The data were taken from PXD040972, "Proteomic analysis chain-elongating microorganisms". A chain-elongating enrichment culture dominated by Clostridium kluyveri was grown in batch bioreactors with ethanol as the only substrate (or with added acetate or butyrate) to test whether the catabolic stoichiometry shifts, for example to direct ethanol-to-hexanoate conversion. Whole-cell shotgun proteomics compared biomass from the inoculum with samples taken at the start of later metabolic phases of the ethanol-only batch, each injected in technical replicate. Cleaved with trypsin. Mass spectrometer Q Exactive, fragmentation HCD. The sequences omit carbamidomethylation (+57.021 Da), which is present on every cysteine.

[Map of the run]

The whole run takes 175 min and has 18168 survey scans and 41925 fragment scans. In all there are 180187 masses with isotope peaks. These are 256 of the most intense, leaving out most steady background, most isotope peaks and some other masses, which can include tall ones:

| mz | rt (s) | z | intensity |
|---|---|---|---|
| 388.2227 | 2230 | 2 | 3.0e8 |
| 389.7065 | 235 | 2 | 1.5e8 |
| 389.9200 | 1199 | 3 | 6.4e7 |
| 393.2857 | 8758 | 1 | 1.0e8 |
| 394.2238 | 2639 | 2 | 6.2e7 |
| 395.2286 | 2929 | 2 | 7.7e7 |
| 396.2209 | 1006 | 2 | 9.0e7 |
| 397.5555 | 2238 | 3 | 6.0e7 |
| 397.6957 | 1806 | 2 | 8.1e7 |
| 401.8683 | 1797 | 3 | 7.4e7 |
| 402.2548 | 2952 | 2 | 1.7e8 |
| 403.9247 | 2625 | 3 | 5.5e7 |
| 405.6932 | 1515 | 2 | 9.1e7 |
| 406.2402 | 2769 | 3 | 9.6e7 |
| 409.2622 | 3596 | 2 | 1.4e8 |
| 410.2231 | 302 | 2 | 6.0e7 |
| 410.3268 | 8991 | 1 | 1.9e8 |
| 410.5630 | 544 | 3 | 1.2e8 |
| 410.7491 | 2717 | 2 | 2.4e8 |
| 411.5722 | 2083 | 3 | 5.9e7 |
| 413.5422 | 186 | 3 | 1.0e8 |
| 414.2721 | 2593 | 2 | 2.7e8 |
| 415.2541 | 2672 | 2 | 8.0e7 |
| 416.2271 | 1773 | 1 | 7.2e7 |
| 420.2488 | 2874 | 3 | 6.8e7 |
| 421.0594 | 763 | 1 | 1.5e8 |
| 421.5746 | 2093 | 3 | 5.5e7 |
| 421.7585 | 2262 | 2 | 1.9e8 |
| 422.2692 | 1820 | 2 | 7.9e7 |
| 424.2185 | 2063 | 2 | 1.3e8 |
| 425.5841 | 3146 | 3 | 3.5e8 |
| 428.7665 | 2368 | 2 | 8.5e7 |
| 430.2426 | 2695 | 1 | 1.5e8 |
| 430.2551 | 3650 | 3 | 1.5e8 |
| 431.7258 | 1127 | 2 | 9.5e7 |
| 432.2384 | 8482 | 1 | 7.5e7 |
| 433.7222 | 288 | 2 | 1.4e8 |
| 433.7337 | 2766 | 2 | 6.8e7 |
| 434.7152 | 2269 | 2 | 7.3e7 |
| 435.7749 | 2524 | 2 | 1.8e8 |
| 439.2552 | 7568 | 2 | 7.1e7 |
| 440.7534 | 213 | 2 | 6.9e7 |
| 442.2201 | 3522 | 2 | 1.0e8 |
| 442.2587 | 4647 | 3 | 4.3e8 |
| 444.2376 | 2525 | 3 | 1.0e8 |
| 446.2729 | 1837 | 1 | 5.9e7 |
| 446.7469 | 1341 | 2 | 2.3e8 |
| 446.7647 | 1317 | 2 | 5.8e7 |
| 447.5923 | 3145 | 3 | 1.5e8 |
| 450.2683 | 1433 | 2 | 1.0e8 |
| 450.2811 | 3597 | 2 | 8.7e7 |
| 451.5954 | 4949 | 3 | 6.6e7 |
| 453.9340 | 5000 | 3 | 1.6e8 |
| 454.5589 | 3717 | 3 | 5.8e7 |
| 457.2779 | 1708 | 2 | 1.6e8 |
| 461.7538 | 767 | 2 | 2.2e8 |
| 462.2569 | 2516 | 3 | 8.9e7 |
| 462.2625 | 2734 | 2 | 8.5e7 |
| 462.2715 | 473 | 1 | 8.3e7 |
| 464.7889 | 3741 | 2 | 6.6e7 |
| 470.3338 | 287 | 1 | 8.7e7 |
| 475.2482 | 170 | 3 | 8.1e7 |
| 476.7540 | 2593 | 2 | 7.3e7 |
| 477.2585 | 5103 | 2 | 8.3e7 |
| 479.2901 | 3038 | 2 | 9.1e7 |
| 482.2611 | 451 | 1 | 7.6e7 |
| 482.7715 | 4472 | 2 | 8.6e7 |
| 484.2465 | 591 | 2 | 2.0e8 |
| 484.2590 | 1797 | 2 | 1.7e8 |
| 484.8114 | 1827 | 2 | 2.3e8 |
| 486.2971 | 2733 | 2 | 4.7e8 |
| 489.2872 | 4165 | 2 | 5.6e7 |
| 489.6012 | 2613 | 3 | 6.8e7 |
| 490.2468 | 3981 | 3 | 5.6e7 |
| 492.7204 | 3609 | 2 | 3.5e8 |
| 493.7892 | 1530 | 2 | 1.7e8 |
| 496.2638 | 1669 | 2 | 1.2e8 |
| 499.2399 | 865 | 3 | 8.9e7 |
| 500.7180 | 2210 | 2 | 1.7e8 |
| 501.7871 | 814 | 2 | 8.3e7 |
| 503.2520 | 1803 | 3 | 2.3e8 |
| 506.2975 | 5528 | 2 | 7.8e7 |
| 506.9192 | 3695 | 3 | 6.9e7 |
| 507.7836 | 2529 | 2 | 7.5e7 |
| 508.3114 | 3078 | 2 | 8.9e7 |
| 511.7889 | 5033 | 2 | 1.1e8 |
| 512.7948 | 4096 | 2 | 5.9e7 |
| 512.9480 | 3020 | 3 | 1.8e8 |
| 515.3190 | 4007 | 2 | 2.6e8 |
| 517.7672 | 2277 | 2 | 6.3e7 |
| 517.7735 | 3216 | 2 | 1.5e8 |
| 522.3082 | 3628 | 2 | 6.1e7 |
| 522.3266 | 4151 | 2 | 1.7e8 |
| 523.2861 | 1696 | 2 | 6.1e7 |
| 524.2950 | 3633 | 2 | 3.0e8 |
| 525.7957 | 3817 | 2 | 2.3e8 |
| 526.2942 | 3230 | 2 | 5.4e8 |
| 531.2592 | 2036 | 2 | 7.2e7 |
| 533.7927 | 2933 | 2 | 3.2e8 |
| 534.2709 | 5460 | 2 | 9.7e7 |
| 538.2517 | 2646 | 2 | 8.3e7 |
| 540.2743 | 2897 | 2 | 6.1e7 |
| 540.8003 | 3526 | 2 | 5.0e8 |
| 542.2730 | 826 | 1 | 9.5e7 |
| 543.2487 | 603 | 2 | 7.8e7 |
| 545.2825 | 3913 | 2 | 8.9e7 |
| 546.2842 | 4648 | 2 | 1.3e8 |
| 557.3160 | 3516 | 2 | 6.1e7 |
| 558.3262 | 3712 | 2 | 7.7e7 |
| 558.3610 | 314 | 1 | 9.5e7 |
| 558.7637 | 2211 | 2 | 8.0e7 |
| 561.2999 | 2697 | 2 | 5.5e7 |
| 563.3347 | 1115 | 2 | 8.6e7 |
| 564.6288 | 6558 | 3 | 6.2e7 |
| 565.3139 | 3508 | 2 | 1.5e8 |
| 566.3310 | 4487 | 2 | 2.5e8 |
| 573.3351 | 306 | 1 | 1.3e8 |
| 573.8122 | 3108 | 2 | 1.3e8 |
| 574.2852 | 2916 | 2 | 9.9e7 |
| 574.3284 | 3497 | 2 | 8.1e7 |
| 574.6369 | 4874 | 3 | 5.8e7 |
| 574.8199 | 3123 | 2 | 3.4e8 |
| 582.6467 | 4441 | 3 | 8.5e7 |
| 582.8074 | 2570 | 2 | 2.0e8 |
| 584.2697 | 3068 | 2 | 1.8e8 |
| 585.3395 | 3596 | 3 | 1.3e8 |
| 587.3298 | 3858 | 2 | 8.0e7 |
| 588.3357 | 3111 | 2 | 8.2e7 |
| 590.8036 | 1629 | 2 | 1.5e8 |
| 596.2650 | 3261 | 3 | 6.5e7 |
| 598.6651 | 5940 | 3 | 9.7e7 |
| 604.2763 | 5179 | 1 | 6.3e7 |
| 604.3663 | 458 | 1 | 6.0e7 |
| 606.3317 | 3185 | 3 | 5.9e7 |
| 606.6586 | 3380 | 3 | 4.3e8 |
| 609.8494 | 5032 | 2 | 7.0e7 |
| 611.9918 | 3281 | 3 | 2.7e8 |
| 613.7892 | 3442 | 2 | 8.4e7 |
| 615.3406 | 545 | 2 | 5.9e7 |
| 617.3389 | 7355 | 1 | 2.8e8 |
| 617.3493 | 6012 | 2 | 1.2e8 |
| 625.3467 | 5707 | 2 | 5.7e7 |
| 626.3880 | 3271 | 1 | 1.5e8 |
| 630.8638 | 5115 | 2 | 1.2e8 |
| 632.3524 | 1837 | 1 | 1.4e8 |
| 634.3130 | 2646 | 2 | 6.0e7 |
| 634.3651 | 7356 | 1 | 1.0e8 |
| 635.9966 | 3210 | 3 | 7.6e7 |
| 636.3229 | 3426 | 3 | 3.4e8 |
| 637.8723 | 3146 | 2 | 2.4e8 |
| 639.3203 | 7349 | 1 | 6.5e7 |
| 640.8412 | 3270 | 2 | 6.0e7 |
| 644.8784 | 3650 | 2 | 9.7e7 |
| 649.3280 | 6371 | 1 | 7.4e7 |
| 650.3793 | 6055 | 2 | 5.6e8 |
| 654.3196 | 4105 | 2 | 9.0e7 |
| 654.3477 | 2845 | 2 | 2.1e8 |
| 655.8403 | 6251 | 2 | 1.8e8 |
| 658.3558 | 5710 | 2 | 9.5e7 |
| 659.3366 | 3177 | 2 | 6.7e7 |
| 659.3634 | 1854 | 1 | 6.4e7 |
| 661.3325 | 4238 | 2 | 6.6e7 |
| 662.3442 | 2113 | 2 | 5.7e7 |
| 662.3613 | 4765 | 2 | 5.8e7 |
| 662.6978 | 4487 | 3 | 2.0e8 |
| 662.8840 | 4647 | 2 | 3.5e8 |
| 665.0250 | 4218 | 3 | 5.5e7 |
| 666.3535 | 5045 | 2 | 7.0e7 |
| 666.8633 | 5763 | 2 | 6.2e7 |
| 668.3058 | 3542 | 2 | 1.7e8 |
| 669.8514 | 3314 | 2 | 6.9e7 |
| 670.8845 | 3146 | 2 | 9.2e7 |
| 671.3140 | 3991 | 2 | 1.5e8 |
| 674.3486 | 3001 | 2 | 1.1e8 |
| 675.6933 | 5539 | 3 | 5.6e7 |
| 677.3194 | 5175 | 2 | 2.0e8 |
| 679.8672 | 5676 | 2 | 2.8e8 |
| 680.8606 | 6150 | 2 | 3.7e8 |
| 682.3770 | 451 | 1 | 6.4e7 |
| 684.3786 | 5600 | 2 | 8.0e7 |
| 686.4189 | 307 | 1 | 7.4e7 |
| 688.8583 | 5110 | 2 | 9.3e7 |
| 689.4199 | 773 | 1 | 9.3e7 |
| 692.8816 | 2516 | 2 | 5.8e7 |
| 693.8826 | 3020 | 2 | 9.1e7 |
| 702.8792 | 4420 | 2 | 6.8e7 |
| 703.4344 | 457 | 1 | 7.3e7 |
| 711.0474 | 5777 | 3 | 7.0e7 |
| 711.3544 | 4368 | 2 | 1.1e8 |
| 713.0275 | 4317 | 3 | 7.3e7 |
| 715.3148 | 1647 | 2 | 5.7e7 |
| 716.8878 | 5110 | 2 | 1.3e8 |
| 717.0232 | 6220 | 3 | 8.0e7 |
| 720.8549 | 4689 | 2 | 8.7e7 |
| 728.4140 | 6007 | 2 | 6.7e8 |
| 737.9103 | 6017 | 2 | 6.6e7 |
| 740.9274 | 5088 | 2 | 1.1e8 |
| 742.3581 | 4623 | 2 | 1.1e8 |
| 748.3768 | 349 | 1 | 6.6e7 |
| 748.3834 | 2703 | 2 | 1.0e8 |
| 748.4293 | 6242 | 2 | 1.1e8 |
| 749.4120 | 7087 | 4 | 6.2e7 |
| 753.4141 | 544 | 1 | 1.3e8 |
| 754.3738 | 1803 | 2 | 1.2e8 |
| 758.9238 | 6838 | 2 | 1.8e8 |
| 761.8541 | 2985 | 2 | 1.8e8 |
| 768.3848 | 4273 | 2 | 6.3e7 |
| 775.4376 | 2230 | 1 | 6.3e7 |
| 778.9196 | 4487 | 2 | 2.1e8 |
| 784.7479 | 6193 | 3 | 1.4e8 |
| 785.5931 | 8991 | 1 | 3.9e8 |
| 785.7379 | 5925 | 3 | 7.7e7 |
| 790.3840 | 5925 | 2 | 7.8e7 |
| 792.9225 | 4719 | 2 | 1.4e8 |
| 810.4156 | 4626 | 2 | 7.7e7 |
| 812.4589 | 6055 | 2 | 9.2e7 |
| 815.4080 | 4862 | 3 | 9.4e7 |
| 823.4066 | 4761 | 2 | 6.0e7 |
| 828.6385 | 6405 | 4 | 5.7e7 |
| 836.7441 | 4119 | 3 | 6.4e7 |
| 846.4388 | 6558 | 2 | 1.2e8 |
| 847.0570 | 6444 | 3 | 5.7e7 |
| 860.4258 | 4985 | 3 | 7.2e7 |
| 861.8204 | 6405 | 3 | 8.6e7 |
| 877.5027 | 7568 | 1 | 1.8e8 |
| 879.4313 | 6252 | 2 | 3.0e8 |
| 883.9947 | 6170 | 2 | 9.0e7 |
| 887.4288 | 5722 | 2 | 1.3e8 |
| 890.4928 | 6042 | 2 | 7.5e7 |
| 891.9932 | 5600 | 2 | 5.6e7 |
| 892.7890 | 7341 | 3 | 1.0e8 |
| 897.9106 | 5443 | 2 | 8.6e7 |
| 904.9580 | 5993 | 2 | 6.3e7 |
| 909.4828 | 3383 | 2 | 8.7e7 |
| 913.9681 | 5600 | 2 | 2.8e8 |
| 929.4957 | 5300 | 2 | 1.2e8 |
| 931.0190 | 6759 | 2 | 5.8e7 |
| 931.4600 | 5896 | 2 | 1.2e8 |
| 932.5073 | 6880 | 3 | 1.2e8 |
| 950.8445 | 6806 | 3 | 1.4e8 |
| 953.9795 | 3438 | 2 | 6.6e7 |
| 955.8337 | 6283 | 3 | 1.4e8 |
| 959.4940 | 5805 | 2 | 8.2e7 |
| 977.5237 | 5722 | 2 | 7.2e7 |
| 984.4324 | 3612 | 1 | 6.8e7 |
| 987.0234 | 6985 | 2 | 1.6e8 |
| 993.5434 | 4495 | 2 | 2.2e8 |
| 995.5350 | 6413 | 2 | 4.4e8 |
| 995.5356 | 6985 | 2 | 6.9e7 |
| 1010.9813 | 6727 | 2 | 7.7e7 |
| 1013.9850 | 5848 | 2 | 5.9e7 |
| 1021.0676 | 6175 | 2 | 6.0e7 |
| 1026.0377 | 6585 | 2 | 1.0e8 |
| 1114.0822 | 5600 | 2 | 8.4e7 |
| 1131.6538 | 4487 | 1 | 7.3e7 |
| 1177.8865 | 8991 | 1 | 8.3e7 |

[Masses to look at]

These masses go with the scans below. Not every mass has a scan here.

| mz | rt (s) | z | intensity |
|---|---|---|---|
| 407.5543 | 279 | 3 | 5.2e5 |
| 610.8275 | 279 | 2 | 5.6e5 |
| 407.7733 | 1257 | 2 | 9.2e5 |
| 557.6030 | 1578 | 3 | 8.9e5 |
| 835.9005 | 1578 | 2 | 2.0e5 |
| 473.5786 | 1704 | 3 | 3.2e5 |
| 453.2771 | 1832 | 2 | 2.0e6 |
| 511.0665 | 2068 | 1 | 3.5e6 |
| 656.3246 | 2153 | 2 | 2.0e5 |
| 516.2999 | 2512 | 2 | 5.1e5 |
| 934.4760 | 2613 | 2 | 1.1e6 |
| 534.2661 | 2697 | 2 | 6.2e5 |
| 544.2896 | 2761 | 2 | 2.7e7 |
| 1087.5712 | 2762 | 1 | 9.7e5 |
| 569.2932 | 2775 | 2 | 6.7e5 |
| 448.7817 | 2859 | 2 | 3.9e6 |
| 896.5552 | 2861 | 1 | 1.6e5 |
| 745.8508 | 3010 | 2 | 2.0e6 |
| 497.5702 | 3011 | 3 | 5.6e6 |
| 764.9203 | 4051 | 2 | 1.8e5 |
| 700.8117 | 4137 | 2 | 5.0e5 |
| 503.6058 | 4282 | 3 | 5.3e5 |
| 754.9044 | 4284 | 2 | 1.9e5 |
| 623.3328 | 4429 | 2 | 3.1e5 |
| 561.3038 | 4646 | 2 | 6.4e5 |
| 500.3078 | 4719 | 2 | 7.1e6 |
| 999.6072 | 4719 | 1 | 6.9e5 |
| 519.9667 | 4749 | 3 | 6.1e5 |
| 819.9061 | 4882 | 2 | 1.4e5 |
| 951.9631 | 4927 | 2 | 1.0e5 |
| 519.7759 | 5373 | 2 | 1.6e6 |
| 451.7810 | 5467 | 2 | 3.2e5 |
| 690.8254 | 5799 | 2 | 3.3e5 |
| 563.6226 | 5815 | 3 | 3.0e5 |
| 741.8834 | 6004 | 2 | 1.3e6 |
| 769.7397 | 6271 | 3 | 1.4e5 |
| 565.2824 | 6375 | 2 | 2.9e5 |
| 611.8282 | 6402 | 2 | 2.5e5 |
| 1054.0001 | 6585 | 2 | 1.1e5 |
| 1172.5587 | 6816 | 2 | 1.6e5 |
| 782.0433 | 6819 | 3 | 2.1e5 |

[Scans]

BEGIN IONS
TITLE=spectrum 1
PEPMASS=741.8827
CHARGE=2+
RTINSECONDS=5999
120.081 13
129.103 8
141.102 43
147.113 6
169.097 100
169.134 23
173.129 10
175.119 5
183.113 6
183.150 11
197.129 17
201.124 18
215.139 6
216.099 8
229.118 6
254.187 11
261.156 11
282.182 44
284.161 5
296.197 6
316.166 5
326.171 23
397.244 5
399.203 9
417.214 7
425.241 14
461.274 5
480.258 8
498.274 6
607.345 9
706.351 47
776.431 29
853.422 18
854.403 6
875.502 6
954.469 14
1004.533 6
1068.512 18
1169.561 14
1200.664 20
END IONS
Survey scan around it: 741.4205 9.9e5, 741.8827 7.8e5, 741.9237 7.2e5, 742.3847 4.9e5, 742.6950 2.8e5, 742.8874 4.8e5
Assignment: LSLTNTFPEFTGR
Confidence: firm, 99%
Identified fragments:
120.081 → immonium F
173.129 → a2+
175.119 → y1+
183.113 → b2-H2O+
201.124 → b2+
296.197 → b3-H2O+
397.244 → b4-H2O+
480.258 → y4+
706.351 → y6+
853.422 → y7+
954.469 → y8+
1068.512 → y9+
1169.561 → y10+

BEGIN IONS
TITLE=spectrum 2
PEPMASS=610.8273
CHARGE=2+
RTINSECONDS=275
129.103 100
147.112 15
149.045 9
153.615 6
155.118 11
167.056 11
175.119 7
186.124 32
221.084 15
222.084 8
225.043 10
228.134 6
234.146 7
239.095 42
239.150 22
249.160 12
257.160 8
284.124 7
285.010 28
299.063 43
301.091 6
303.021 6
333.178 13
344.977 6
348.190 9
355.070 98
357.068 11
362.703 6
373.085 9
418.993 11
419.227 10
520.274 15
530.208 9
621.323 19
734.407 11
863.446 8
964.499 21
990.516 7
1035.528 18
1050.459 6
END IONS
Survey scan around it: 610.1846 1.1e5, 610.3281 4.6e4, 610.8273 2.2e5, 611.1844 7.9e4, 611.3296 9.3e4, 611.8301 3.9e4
Assignment: GKATEITTANSK
Confidence: firm, 99%
Identified fragments:
129.103 → y1-H2O+
147.112 → y1+
186.124 → b2+
234.146 → y2+
239.150 → b3-H2O+
257.160 → b3+
348.190 → y3+
419.227 → y4+
520.274 → y5+
621.323 → y6+
734.407 → y7+
863.446 → y8+
964.499 → y9+
1035.528 → y10+

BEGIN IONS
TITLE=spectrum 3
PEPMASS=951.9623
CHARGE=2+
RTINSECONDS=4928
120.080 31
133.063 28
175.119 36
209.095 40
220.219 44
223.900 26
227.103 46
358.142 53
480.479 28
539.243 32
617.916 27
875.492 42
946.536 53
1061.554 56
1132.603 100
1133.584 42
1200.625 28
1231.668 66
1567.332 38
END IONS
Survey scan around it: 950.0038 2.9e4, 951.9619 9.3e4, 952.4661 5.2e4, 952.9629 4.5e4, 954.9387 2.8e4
Assignment: GQEPEMVADASVTQTLAR
Confidence: good, 90%
Identified fragments:
175.119 → y1+
209.095 → internal EP-H2O
227.103 → internal EP
358.142 → internal PEM
875.492 → y8+
946.536 → y9+
1061.554 → y10+
1132.603 → y11+
1231.668 → y12+

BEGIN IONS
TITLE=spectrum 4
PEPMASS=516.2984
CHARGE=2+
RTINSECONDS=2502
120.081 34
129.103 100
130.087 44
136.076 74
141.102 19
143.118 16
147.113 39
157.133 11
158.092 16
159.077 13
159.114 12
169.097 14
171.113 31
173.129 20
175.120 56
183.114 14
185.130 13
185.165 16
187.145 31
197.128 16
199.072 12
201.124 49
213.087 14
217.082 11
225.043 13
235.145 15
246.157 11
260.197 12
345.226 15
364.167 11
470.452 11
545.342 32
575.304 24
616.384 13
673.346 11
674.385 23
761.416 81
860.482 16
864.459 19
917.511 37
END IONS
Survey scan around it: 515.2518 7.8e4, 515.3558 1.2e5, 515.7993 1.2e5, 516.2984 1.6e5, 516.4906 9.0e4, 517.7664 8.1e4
Assignment: LGVSETVVAR picked at isotope +1
Confidence: firm, 99%
Identified fragments:
143.118 → a2+
158.092 → y1-NH3+
171.113 → b2+
175.120 → y1+
246.157 → y2+
345.226 → y3+
545.342 → y5+
674.385 → y6+
761.416 → y7+
860.482 → y8+
917.511 → y9+

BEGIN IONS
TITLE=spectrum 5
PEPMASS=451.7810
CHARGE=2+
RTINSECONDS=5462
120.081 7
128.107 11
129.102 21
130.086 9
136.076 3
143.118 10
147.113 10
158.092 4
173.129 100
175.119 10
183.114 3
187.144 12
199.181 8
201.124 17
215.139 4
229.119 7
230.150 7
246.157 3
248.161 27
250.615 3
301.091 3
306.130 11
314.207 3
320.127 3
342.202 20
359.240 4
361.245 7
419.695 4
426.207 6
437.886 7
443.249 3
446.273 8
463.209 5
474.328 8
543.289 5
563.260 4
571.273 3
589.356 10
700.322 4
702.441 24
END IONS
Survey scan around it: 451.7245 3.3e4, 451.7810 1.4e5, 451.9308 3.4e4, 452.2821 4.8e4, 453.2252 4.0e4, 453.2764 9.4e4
Assignment: SILDIITK
Confidence: firm, 99%
Identified fragments:
129.102 → y1-H2O+
130.086 → y1-NH3+
147.113 → y1+
173.129 → a2+
183.114 → b2-H2O+
187.144 → internal IT-CO
201.124 → b2+
215.139 → internal IT
229.119 → internal LD
230.150 → y2-H2O+
248.161 → y2+
314.207 → b3+
342.202 → internal ILD
361.245 → y3+
443.249 → internal DIIT
474.328 → y4+
589.356 → y5+
702.441 → y6+

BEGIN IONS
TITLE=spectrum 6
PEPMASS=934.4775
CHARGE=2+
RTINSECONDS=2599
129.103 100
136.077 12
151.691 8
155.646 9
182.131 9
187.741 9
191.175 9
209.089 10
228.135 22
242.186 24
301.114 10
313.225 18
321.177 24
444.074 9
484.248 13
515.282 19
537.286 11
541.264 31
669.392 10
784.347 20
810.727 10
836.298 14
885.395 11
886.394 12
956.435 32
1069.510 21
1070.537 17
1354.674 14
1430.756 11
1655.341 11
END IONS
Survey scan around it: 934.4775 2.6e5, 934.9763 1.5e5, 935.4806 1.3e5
Assignment: KIAYIGASEDMANASAVR picked at isotope +1
Confidence: tentative, 45%
Identified fragments:
136.077 → immonium Y
242.186 → b2+
313.225 → b3+

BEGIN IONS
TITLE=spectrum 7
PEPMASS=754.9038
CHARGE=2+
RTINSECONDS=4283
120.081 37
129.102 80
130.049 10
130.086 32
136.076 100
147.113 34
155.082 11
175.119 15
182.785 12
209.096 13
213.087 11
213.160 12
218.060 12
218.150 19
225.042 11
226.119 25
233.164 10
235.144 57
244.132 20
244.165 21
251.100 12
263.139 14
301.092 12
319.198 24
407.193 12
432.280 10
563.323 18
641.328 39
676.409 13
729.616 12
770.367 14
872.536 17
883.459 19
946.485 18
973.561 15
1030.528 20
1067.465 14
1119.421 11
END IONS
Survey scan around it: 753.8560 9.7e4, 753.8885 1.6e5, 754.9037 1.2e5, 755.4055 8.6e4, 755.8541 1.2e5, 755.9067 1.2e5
Assignment: KDYETPVIMLTAK
Confidence: firm, 99%
Identified fragments:
129.102 → y1-H2O+
130.086 → y1-NH3+
136.076 → immonium Y
147.113 → y1+
213.160 → internal VI
218.150 → y2+
226.119 → b2-H2O+
244.132 → b2+
319.198 → y3+
407.193 → b3+
432.280 → y4+
563.323 → y5+
676.409 → y6+
872.536 → y8+
946.485 → b8+
973.561 → y9+

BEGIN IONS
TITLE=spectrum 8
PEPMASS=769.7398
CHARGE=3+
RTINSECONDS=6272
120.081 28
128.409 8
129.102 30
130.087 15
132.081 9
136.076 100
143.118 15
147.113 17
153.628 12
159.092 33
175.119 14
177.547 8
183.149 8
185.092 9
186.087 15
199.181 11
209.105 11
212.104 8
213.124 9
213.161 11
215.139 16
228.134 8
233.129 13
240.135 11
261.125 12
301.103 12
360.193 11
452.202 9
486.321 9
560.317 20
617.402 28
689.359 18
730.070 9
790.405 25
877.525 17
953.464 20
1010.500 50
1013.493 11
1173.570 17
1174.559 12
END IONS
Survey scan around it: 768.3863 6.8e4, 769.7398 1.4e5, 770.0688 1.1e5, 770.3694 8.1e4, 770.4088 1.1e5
Assignment: KYIVIPYVSAYGYTESLANR
Confidence: firm, 99%
Identified fragments:
136.076 → immonium Y
175.119 → y1+
186.087 → internal AN
213.161 → internal IV
233.129 → internal PY-CO
261.125 → internal PY
360.193 → y3+
560.317 → y5+
617.402 → b5+
689.359 → y6+
790.405 → y7+
877.525 → b7+
953.464 → y8+
1010.500 → y9+
1173.570 → y10+

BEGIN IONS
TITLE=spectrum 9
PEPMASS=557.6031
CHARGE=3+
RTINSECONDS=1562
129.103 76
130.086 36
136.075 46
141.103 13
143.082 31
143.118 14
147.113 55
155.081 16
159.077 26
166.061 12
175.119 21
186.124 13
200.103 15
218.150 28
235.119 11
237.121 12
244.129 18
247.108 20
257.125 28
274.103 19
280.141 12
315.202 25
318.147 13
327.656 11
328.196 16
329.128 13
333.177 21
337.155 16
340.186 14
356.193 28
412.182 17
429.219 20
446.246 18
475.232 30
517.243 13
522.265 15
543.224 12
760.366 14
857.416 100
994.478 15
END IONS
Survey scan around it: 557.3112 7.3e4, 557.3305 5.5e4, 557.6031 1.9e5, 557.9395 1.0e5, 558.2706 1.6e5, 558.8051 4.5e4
Assignment: AAQYTAAHPGEVCPAK
Confidence: firm, 99%
Identified fragments:
129.103 → y1-H2O+
130.086 → y1-NH3+
136.075 → immonium Y
143.082 → b2+
147.113 → y1+
155.081 → internal PG
200.103 → internal AQ
218.150 → y2+
235.119 → internal HP
244.129 → internal TAA
280.141 → internal AAH
315.202 → y3+
329.128 → internal CPA
475.232 → y4+
517.243 → b5-H2O+
543.224 → internal PGEVC
760.366 → y7+
857.416 → y8+
994.478 → y9+

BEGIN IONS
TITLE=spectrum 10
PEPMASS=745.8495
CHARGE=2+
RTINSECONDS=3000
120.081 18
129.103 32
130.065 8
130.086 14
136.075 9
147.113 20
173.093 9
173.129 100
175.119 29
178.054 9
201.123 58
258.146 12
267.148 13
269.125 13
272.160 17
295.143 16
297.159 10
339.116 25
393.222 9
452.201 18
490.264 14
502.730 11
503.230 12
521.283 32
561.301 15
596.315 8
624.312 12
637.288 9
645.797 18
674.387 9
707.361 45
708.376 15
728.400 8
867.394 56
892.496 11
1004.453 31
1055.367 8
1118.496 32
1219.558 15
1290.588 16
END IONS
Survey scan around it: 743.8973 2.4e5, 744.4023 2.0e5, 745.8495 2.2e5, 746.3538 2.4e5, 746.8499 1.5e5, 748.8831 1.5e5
Assignment: TVATNHCWGAAFR
Confidence: firm, 99%
Identified fragments:
120.081 → immonium F
173.093 → internal AT
173.129 → a2+
175.119 → y1+
201.123 → b2+
272.160 → b3+
393.222 → y3+
502.730 → y8++
503.230 → y8++ 13C
521.283 → y5+
596.315 → a6+
624.312 → b6+
645.797 → y11++
707.361 → y6+
867.394 → y7+
1004.453 → y8+
1118.496 → y9+
1290.588 → y11+

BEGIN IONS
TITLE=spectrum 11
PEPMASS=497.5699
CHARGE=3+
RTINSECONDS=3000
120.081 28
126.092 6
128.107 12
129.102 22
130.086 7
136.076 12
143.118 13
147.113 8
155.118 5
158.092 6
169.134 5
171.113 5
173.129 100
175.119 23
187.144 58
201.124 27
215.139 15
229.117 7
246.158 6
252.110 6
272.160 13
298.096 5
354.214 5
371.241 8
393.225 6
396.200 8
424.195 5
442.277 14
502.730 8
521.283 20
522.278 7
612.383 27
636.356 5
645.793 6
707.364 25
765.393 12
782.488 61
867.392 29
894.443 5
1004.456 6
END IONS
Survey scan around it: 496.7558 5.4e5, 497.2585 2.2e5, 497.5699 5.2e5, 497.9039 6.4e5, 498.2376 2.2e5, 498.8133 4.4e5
Same neutral mass as scan 10, in a different charge state and at about the same time. Recurring here: that scan's y1+, y3+, y5+, y6+, y7+, y8+, y8++ and y11++.
Assignment: TVATNHCWGAAFR
Confidence: firm, 99%
Identified fragments:
120.081 → immonium F
143.118 → internal VA-CO
158.092 → y1-NH3+
171.113 → internal VA
173.129 → a2+
175.119 → y1+
201.124 → b2+
252.110 → internal NH
272.160 → b3+
298.096 → internal HC
393.225 → y3+
424.195 → internal ATNH
502.730 → y8++
521.283 → y5+
645.793 → y11++
707.364 → y6+
867.392 → y7+
1004.456 → y8+

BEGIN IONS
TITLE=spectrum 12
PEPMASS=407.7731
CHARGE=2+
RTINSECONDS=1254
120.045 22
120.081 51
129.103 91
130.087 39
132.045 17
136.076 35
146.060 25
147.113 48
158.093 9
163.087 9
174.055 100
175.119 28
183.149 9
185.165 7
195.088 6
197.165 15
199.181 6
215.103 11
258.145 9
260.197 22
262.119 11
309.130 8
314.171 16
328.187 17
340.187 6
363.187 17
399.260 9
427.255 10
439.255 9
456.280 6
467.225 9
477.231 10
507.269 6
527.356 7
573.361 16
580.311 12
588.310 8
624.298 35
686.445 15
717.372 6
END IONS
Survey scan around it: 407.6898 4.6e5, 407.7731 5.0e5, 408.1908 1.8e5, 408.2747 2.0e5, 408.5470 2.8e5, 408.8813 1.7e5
Assignment: KIDVVIK
Confidence: firm, 98%
Identified fragments:
129.103 → y1-H2O+
130.087 → y1-NH3+
147.113 → y1+
260.197 → y2+
314.171 → internal DVV
328.187 → internal IDV
340.187 → b3-NH3+
399.260 → precursor-NH3++
427.255 → internal IDVV
439.255 → b4-NH3+
456.280 → b4+
573.361 → y5+
686.445 → y6+
Probable co-eluting peptide: HGNVVHLYER [z=3] - y1+ 175.119, b2+ 195.088, b3+ 309.130, y3+ 467.225, b5+ 507.269, y4+ 580.311, y5+ 717.372

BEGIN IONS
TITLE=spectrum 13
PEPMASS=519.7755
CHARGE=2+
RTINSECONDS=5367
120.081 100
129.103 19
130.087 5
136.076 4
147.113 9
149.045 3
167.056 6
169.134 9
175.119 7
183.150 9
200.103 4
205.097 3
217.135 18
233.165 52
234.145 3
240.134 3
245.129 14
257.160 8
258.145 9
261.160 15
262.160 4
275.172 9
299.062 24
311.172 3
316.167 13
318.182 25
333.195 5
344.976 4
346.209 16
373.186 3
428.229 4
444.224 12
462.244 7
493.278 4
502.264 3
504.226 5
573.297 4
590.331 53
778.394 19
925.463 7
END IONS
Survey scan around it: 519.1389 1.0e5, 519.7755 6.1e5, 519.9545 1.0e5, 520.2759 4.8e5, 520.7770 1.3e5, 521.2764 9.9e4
Assignment: LFGMPFAQK
Confidence: firm, 99%
Identified fragments:
120.081 → immonium F
129.103 → y1-H2O+
130.087 → y1-NH3+
147.113 → y1+
200.103 → internal AQ
205.097 → internal FG
217.135 → internal PF-CO
233.165 → a2+
245.129 → internal PF
257.160 → y2-H2O+
258.145 → y2-NH3+
261.160 → b2+
275.172 → y2+
316.167 → internal PFA
318.182 → b3+
346.209 → y3+
444.224 → internal PFAQ
493.278 → y4+
590.331 → y5+
778.394 → y7+
925.463 → y8+

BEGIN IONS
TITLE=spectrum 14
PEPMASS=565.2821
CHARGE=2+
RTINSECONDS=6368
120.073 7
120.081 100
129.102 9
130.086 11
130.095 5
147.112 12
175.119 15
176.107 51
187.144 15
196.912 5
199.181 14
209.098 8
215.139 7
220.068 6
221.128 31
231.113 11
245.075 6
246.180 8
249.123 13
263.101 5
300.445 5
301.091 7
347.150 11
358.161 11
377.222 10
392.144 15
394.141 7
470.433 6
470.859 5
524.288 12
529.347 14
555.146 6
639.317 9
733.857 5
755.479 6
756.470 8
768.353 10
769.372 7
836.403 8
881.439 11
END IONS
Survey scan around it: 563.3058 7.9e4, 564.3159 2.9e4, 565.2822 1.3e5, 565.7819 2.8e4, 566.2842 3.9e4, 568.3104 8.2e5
Assignment: FTIEDFMVK
Confidence: firm, 99%
Identified fragments:
120.081 → immonium F
129.102 → y1-H2O+
130.086 → y1-NH3+
147.112 → y1+
187.144 → internal TI-CO
215.139 → internal TI
221.128 → a2+
231.113 → b2-H2O+
245.075 → internal ED
246.180 → y2+
249.123 → b2+
263.101 → internal DF
358.161 → internal IED
377.222 → y3+
392.144 → internal EDF
394.141 → internal DFM
524.288 → y4+
639.317 → y5+
768.353 → y6+
881.439 → y7+

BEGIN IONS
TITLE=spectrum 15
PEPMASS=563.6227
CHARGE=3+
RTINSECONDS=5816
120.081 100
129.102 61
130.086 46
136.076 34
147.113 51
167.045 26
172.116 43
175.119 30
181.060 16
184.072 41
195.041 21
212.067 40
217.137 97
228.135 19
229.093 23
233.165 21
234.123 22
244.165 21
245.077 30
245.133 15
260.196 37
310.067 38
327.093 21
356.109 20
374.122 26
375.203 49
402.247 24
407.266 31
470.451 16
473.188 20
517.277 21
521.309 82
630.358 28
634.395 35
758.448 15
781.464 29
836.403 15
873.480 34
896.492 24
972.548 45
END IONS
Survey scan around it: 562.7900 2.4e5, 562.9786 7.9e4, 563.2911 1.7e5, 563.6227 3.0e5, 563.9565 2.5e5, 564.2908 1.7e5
Assignment: MLEDEVVDKIDNLR
Confidence: firm, 99%
Identified fragments:
175.119 → y1+
217.137 → a2+
245.133 → b2+
356.109 → internal EDE-H2O
374.122 → internal EDE
402.247 → y3+
473.188 → internal EDEV
517.277 → y4+
630.358 → y5+
758.448 → y6+
873.480 → y7+
972.548 → y8+

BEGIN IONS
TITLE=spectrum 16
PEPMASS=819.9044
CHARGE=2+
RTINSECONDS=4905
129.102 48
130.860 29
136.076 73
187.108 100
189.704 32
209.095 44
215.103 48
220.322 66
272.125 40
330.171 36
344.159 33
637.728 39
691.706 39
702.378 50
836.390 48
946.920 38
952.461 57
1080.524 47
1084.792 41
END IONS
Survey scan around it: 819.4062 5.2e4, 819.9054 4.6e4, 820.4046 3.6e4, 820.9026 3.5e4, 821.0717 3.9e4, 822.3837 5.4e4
Assignment: ESIEVQSYGIEVER picked at isotope +1
Confidence: fair, 75%
Identified fragments:
136.076 → immonium Y
330.171 → b3+
702.378 → y6+
952.461 → y8+
1080.524 → y9+

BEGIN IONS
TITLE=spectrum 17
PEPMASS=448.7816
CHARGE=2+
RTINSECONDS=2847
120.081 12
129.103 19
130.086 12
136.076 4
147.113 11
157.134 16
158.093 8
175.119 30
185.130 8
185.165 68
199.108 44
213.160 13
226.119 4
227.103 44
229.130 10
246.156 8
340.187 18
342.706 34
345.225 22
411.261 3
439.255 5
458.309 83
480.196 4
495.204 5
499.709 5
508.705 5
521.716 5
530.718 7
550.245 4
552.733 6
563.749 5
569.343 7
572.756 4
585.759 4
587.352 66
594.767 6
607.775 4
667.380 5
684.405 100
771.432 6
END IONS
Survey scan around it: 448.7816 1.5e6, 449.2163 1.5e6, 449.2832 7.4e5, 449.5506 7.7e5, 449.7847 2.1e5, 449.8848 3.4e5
Assignment: VIPEIVAR
Confidence: firm, 99%
Identified fragments:
158.093 → y1-NH3+
175.119 → y1+
185.165 → a2+
199.108 → internal PE-CO
213.160 → b2+
227.103 → internal PE
229.130 → y2-NH3+
246.156 → y2+
340.187 → internal IPE
342.706 → y6++
345.225 → y3+
411.261 → a4+
439.255 → b4+
458.309 → y4+
569.343 → y5-H2O+
587.352 → y5+
667.380 → y6-NH3+
684.405 → y6+

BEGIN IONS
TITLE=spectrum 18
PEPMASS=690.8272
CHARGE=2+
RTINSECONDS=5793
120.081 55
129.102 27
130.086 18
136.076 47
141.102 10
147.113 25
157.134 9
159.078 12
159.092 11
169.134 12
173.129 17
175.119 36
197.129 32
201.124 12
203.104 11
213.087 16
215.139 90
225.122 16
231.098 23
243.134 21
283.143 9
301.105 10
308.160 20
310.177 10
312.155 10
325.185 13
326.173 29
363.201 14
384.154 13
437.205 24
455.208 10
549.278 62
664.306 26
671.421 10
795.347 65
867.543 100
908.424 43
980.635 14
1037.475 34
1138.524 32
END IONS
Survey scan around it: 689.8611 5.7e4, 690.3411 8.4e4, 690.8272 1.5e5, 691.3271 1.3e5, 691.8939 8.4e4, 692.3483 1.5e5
Assignment: ELTEIMDWSTR
Confidence: firm, 99%
Identified fragments:
159.092 → immonium W
175.119 → y1+
203.104 → internal TE-CO
213.087 → internal TE-H2O
215.139 → a2+
225.122 → b2-H2O+
231.098 → internal TE
243.134 → b2+
326.173 → b3-H2O+
363.201 → y3+
549.278 → y4+
664.306 → y5+
795.347 → y6+
908.424 → y7+
1037.475 → y8+
1138.524 → y9+

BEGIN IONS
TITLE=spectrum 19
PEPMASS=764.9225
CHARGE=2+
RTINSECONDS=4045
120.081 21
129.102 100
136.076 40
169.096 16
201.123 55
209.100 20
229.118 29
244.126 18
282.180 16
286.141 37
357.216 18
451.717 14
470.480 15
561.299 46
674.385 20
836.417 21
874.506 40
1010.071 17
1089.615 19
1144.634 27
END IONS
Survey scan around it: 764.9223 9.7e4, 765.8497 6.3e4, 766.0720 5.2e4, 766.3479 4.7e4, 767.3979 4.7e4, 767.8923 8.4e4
Assignment: VEGVGNVSLLGTQQK
Confidence: good, 90%
Identified fragments:
129.102 → y1-H2O+
201.123 → a2+
229.118 → b2+
286.141 → b3+
561.299 → y5+
674.385 → y6+
874.506 → y8+
1144.634 → y11+

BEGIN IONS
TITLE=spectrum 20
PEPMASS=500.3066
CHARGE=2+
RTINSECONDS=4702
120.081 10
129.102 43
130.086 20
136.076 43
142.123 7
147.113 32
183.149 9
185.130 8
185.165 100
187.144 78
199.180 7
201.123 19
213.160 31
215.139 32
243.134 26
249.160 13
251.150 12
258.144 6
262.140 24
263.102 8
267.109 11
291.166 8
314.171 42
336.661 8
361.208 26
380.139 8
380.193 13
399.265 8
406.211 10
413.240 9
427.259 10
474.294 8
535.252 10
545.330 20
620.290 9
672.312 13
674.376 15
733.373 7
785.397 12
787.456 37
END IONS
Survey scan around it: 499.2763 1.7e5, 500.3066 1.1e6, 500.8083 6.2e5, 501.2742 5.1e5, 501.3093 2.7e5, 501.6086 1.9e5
Assignment: LVLEALVDK
Confidence: firm, 99%
Identified fragments:
129.102 → y1-H2O+
130.086 → y1-NH3+
147.113 → y1+
185.165 → a2+
213.160 → b2+
262.140 → y2+
314.171 → internal LEA
361.208 → y3+
413.240 → internal VLEA
474.294 → y4+
545.330 → y5+
674.376 → y6+
787.456 → y7+

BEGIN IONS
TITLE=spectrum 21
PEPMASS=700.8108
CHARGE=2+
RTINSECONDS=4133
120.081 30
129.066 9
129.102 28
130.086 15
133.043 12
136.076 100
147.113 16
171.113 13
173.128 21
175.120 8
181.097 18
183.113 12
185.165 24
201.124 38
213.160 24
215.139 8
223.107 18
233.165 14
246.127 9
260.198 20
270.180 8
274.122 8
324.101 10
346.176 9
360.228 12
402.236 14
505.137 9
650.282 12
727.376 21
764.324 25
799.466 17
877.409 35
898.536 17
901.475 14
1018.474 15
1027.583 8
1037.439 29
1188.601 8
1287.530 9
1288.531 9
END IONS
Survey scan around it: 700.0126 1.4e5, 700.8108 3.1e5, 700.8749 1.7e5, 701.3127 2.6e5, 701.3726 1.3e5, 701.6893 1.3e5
Assignment: ISYCLNCDDLK
Confidence: firm, 99%
Identified fragments:
129.102 → y1-H2O+
130.086 → y1-NH3+
133.043 → immonium C(cam)
136.076 → immonium Y
147.113 → y1+
173.128 → a2+
183.113 → b2-H2O+
201.124 → b2+
246.127 → internal CL-CO
260.198 → y2+
274.122 → internal CL
324.101 → internal YC
346.176 → b3-H2O+
505.137 → internal NCDD
650.282 → y5+
764.324 → y6+
877.409 → y7+
1037.439 → y8+
1287.530 → y10+
1288.531 → y10+ 13C

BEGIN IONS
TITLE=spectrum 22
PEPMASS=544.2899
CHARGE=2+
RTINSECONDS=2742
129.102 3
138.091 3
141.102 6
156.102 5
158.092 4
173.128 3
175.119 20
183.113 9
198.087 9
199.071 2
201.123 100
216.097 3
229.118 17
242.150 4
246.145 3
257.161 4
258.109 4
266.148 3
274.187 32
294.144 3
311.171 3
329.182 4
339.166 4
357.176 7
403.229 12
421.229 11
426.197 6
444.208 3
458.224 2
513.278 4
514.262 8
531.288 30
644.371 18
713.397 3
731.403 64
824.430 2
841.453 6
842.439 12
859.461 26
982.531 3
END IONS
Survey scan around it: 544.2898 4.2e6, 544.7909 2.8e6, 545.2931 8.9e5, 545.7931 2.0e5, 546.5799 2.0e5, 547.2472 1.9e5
Assignment: DLQSIQEVR
Confidence: firm, 99%
Identified fragments:
158.092 → y1-NH3+
175.119 → y1+
198.087 → internal QS-H2O
201.123 → a2+
216.097 → internal QS
229.118 → b2+
242.150 → internal LQ
257.161 → y2-NH3+
258.109 → internal QE
266.148 → y4++
274.187 → y2+
329.182 → a3+
339.166 → b3-H2O+
357.176 → b3+
403.229 → y3+
421.229 → y7-H2O++
426.197 → b4-H2O+
444.208 → b4+
458.224 → internal SIQE
513.278 → y4-H2O+
514.262 → y4-NH3+
531.288 → y4+
644.371 → y5+
713.397 → y6-H2O+
731.403 → y6+
841.453 → y7-H2O+
842.439 → y7-NH3+
859.461 → y7+

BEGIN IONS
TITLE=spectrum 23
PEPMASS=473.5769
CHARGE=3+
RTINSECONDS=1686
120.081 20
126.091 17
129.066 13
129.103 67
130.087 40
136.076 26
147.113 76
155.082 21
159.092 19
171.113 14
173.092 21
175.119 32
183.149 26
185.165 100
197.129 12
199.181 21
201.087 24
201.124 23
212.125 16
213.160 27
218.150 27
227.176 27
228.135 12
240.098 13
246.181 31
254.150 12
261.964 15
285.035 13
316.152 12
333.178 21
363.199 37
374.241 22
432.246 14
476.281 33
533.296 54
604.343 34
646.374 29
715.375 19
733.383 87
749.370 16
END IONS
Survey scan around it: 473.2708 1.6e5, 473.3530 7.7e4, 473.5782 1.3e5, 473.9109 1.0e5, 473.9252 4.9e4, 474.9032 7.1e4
Assignment: TPLTAWHEAHGAK
Confidence: fair, 65%
Identified fragments:
129.103 → y1-H2O+
130.087 → y1-NH3+
147.113 → y1+
159.092 → immonium W
171.113 → a2+
201.124 → y2-NH3+
218.150 → y2+
749.370 → y7+

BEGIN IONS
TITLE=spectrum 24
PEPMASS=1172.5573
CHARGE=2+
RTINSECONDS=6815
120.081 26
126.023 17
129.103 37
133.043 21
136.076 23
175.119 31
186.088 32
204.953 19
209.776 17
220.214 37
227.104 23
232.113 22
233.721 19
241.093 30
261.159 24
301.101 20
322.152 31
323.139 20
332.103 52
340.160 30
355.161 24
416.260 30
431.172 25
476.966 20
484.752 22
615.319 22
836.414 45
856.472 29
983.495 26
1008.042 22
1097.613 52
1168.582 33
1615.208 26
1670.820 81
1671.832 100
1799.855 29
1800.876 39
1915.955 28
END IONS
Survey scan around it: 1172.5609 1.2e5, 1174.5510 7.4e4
Assignment: GNCVIEPIYENAFGFSEGIAR picked at isotope +1
Confidence: good, 90%
Identified fragments:
120.081 → immonium F
133.043 → immonium C(cam)
136.076 → immonium Y
175.119 → y1+
332.103 → b3+
416.260 → y4+
431.172 → b4+
615.319 → y6-NH3+
983.495 → y9+
1168.582 → y11+
1670.820 → y15+
1671.832 → y15+ 13C
1799.855 → y16+

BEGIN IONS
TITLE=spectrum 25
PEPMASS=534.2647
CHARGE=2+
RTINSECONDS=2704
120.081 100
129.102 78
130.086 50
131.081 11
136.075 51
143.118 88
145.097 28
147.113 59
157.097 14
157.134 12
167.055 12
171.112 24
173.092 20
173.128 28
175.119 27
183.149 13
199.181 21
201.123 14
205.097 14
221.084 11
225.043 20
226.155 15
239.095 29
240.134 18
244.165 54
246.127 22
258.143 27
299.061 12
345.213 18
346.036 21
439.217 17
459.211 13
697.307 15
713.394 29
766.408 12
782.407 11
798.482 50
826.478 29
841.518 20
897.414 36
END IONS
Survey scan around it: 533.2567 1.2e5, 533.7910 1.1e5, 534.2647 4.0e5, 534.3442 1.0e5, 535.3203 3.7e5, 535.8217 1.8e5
Assignment: AVSLEEYEK
Confidence: firm, 99%
Identified fragments:
129.102 → y1-H2O+
130.086 → y1-NH3+
136.075 → immonium Y
143.118 → a2+
147.113 → y1+
171.112 → b2+
240.134 → b3-H2O+
258.143 → b3+
439.217 → y3+
697.307 → y5+
897.414 → y7+

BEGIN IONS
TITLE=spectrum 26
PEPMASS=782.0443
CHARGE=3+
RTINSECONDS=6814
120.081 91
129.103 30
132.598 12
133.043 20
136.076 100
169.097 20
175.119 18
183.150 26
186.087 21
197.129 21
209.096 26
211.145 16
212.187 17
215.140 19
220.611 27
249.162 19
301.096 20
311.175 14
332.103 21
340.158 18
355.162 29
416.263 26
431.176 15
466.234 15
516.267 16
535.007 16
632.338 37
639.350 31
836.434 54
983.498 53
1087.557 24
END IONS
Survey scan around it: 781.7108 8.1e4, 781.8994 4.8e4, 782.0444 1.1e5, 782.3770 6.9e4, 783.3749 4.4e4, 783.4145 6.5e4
Assignment: GNCVIEPIYENAFGFSEGIAR picked at isotope +1
Confidence: good, 90%
Identified fragments:
120.081 → immonium F
133.043 → immonium C(cam)
136.076 → immonium Y
175.119 → y1+
183.150 → internal PI-CO
186.087 → internal NA
211.145 → internal PI
332.103 → b3+
416.263 → y4+
431.176 → b4+
632.338 → y6+
836.434 → y8+
983.498 → y9+

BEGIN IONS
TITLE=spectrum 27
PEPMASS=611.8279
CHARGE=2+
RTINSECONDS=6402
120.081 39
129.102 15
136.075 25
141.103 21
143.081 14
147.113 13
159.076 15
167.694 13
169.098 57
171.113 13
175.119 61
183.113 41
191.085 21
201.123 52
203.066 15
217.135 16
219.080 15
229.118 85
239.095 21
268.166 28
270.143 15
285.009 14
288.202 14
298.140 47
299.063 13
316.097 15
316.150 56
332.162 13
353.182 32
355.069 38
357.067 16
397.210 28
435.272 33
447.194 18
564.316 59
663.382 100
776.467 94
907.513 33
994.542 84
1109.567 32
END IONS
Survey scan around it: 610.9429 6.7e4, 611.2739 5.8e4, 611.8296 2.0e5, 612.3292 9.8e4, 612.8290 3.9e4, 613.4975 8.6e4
Assignment: LDSMLVEFIR
Confidence: firm, 99%
Identified fragments:
120.081 → immonium F
175.119 → y1+
191.085 → internal SM-CO
201.123 → a2+
203.066 → internal DS
219.080 → internal SM
229.118 → b2+
288.202 → y2+
298.140 → b3-H2O+
316.150 → b3+
332.162 → internal SML
435.272 → y3+
447.194 → b4+
564.316 → y4+
663.382 → y5+
776.467 → y6+
907.513 → y7+
994.542 → y8+
1109.567 → y9+

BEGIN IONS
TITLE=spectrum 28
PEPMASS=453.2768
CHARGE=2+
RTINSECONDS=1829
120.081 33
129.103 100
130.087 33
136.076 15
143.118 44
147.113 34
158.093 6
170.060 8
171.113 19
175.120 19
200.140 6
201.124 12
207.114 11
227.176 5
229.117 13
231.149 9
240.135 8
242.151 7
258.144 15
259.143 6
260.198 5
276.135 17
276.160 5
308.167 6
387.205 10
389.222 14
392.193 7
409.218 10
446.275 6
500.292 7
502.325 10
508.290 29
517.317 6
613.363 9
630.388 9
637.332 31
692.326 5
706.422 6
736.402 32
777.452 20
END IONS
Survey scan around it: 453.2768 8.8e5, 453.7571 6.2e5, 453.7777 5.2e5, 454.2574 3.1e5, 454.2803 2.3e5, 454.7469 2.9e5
Assignment: KFQLLEK
Confidence: firm, 98%
Identified fragments:
120.081 → immonium F
129.103 → y1-H2O+
130.087 → y1-NH3+
147.113 → y1+
258.144 → y2-H2O+
259.143 → b2-NH3+
276.160 → y2+
387.205 → b3-NH3+
389.222 → y6++
500.292 → b4-NH3+
502.325 → y4+
517.317 → b4+
613.363 → b5-NH3+
630.388 → b5+
777.452 → y6+

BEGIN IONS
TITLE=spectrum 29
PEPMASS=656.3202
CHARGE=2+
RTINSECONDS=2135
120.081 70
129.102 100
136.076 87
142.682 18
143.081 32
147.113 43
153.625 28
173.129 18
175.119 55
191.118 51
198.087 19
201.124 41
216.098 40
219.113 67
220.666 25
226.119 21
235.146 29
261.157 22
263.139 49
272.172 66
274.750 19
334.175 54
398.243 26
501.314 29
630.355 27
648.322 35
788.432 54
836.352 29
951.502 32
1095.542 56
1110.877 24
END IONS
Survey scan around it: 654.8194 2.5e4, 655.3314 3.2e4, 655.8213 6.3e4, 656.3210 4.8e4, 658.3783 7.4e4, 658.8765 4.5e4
Assignment: NTGSYSAEGGVIR picked at isotope +1
Confidence: firm, 99%
Identified fragments:
136.076 → immonium Y
175.119 → y1+
198.087 → b2-H2O+
216.098 → b2+
501.314 → y5+
630.355 → y6+
788.432 → y8+
1095.542 → y11+

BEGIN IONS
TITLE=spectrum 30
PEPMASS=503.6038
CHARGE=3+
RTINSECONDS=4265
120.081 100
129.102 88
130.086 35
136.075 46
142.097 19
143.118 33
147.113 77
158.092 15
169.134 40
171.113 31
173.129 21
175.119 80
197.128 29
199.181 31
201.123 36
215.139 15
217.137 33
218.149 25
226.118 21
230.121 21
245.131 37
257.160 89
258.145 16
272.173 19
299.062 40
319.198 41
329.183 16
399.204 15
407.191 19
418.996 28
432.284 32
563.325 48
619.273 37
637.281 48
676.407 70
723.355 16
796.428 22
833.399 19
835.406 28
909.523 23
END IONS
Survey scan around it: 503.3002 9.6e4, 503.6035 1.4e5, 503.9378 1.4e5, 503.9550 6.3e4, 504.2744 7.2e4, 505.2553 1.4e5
The same neutral mass as scan 7, at another charge and at about the same time. Shared peaks include scan 7's b3+, y1+, y2+, y3+, y4+, y5+ and y6+.
Assignment: KDYETPVIMLTAK
Confidence: firm, 99%
Identified fragments:
129.102 → y1-H2O+
130.086 → y1-NH3+
136.075 → immonium Y
147.113 → y1+
201.123 → y2-NH3+
218.149 → y2+
226.118 → b2-H2O+
319.198 → y3+
407.191 → b3+
432.284 → y4+
563.325 → y5+
619.273 → b5-H2O+
637.281 → b5+
676.407 → y6+
833.399 → b7+

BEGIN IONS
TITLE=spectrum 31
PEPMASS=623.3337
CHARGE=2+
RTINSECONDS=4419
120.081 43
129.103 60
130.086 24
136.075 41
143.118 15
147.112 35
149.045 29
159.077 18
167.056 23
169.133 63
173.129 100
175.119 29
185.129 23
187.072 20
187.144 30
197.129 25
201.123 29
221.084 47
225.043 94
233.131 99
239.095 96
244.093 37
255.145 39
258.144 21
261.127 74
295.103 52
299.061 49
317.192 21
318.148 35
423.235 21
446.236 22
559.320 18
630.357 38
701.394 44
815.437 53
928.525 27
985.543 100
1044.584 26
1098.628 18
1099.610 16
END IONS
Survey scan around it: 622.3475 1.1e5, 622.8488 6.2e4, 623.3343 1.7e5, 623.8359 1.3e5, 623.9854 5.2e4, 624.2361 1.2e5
Assignment: M(ox)LGLNAAIEAAR
Confidence: firm, 99%
Identified fragments:
175.119 → y1+
197.129 → b2-CH4SO+
233.131 → a2+
261.127 → b2+
317.192 → y3+
318.148 → b3+
446.236 → y4+
559.320 → y5+
630.357 → y6+
701.394 → y7+
815.437 → y8+
928.525 → y9+
985.543 → y10+
1098.628 → y11+

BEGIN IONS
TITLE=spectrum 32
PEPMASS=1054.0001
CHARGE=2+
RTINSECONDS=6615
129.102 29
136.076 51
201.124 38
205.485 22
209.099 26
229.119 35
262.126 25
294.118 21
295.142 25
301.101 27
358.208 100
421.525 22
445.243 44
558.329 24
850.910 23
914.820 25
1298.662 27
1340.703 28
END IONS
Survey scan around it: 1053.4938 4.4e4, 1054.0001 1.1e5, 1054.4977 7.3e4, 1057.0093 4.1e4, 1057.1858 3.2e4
Assignment: DLGTYEESYDYLVLSPGGK picked at isotope +1
Confidence: good, 90%
Identified fragments:
129.102 → y1-H2O+
136.076 → immonium Y
201.124 → a2+
229.119 → b2+
358.208 → y4+
445.243 → y5+
558.329 → y6+
1298.662 → y12+

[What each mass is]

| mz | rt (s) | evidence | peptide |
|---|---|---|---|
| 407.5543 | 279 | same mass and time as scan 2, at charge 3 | GKATEITTANSK |
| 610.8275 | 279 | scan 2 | GKATEITTANSK |
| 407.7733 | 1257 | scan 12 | KIDVVIK |
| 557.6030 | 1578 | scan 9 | AAQYTAAHPGEVCPAK |
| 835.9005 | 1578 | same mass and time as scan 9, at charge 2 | AAQYTAAHPGEVCPAK |
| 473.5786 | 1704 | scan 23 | TPLTAWHEAHGAK (uncertain) |
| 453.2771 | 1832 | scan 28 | KFQLLEK |
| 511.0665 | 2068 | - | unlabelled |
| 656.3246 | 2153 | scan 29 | NTGSYSAEGGVIR picked at isotope +1 |
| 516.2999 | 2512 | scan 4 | LGVSETVVAR picked at isotope +1 |
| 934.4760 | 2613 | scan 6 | KIAYIGASEDMANASAVR picked at isotope +1 (only a guess) |
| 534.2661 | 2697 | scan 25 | AVSLEEYEK |
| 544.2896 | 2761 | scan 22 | DLQSIQEVR |
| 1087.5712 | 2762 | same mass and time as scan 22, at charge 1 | DLQSIQEVR |
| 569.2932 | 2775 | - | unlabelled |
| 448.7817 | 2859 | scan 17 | VIPEIVAR |
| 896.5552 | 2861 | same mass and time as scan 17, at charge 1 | VIPEIVAR |
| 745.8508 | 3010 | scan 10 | TVATNHCWGAAFR |
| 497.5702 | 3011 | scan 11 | TVATNHCWGAAFR |
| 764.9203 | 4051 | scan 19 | VEGVGNVSLLGTQQK |
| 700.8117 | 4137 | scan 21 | ISYCLNCDDLK |
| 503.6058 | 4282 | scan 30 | KDYETPVIMLTAK |
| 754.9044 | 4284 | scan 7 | KDYETPVIMLTAK |
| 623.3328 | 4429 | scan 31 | M(ox)LGLNAAIEAAR |
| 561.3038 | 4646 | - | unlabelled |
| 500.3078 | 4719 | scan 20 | LVLEALVDK |
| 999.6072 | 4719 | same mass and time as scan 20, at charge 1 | LVLEALVDK |
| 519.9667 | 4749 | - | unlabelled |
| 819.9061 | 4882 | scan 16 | ESIEVQSYGIEVER picked at isotope +1 (uncertain) |
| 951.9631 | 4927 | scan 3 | GQEPEMVADASVTQTLAR |
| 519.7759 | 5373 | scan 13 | LFGMPFAQK |
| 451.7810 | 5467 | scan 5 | SILDIITK |
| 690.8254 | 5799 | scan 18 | ELTEIMDWSTR |
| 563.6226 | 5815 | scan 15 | MLEDEVVDKIDNLR |
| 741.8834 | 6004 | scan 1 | LSLTNTFPEFTGR |
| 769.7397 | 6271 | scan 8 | KYIVIPYVSAYGYTESLANR |
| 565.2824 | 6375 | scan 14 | FTIEDFMVK |
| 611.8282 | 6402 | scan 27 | LDSMLVEFIR |
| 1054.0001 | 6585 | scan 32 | DLGTYEESYDYLVLSPGGK picked at isotope +1 |
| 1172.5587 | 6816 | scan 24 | GNCVIEPIYENAFGFSEGIAR picked at isotope +1 |
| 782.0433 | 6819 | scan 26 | GNCVIEPIYENAFGFSEGIAR picked at isotope +1 |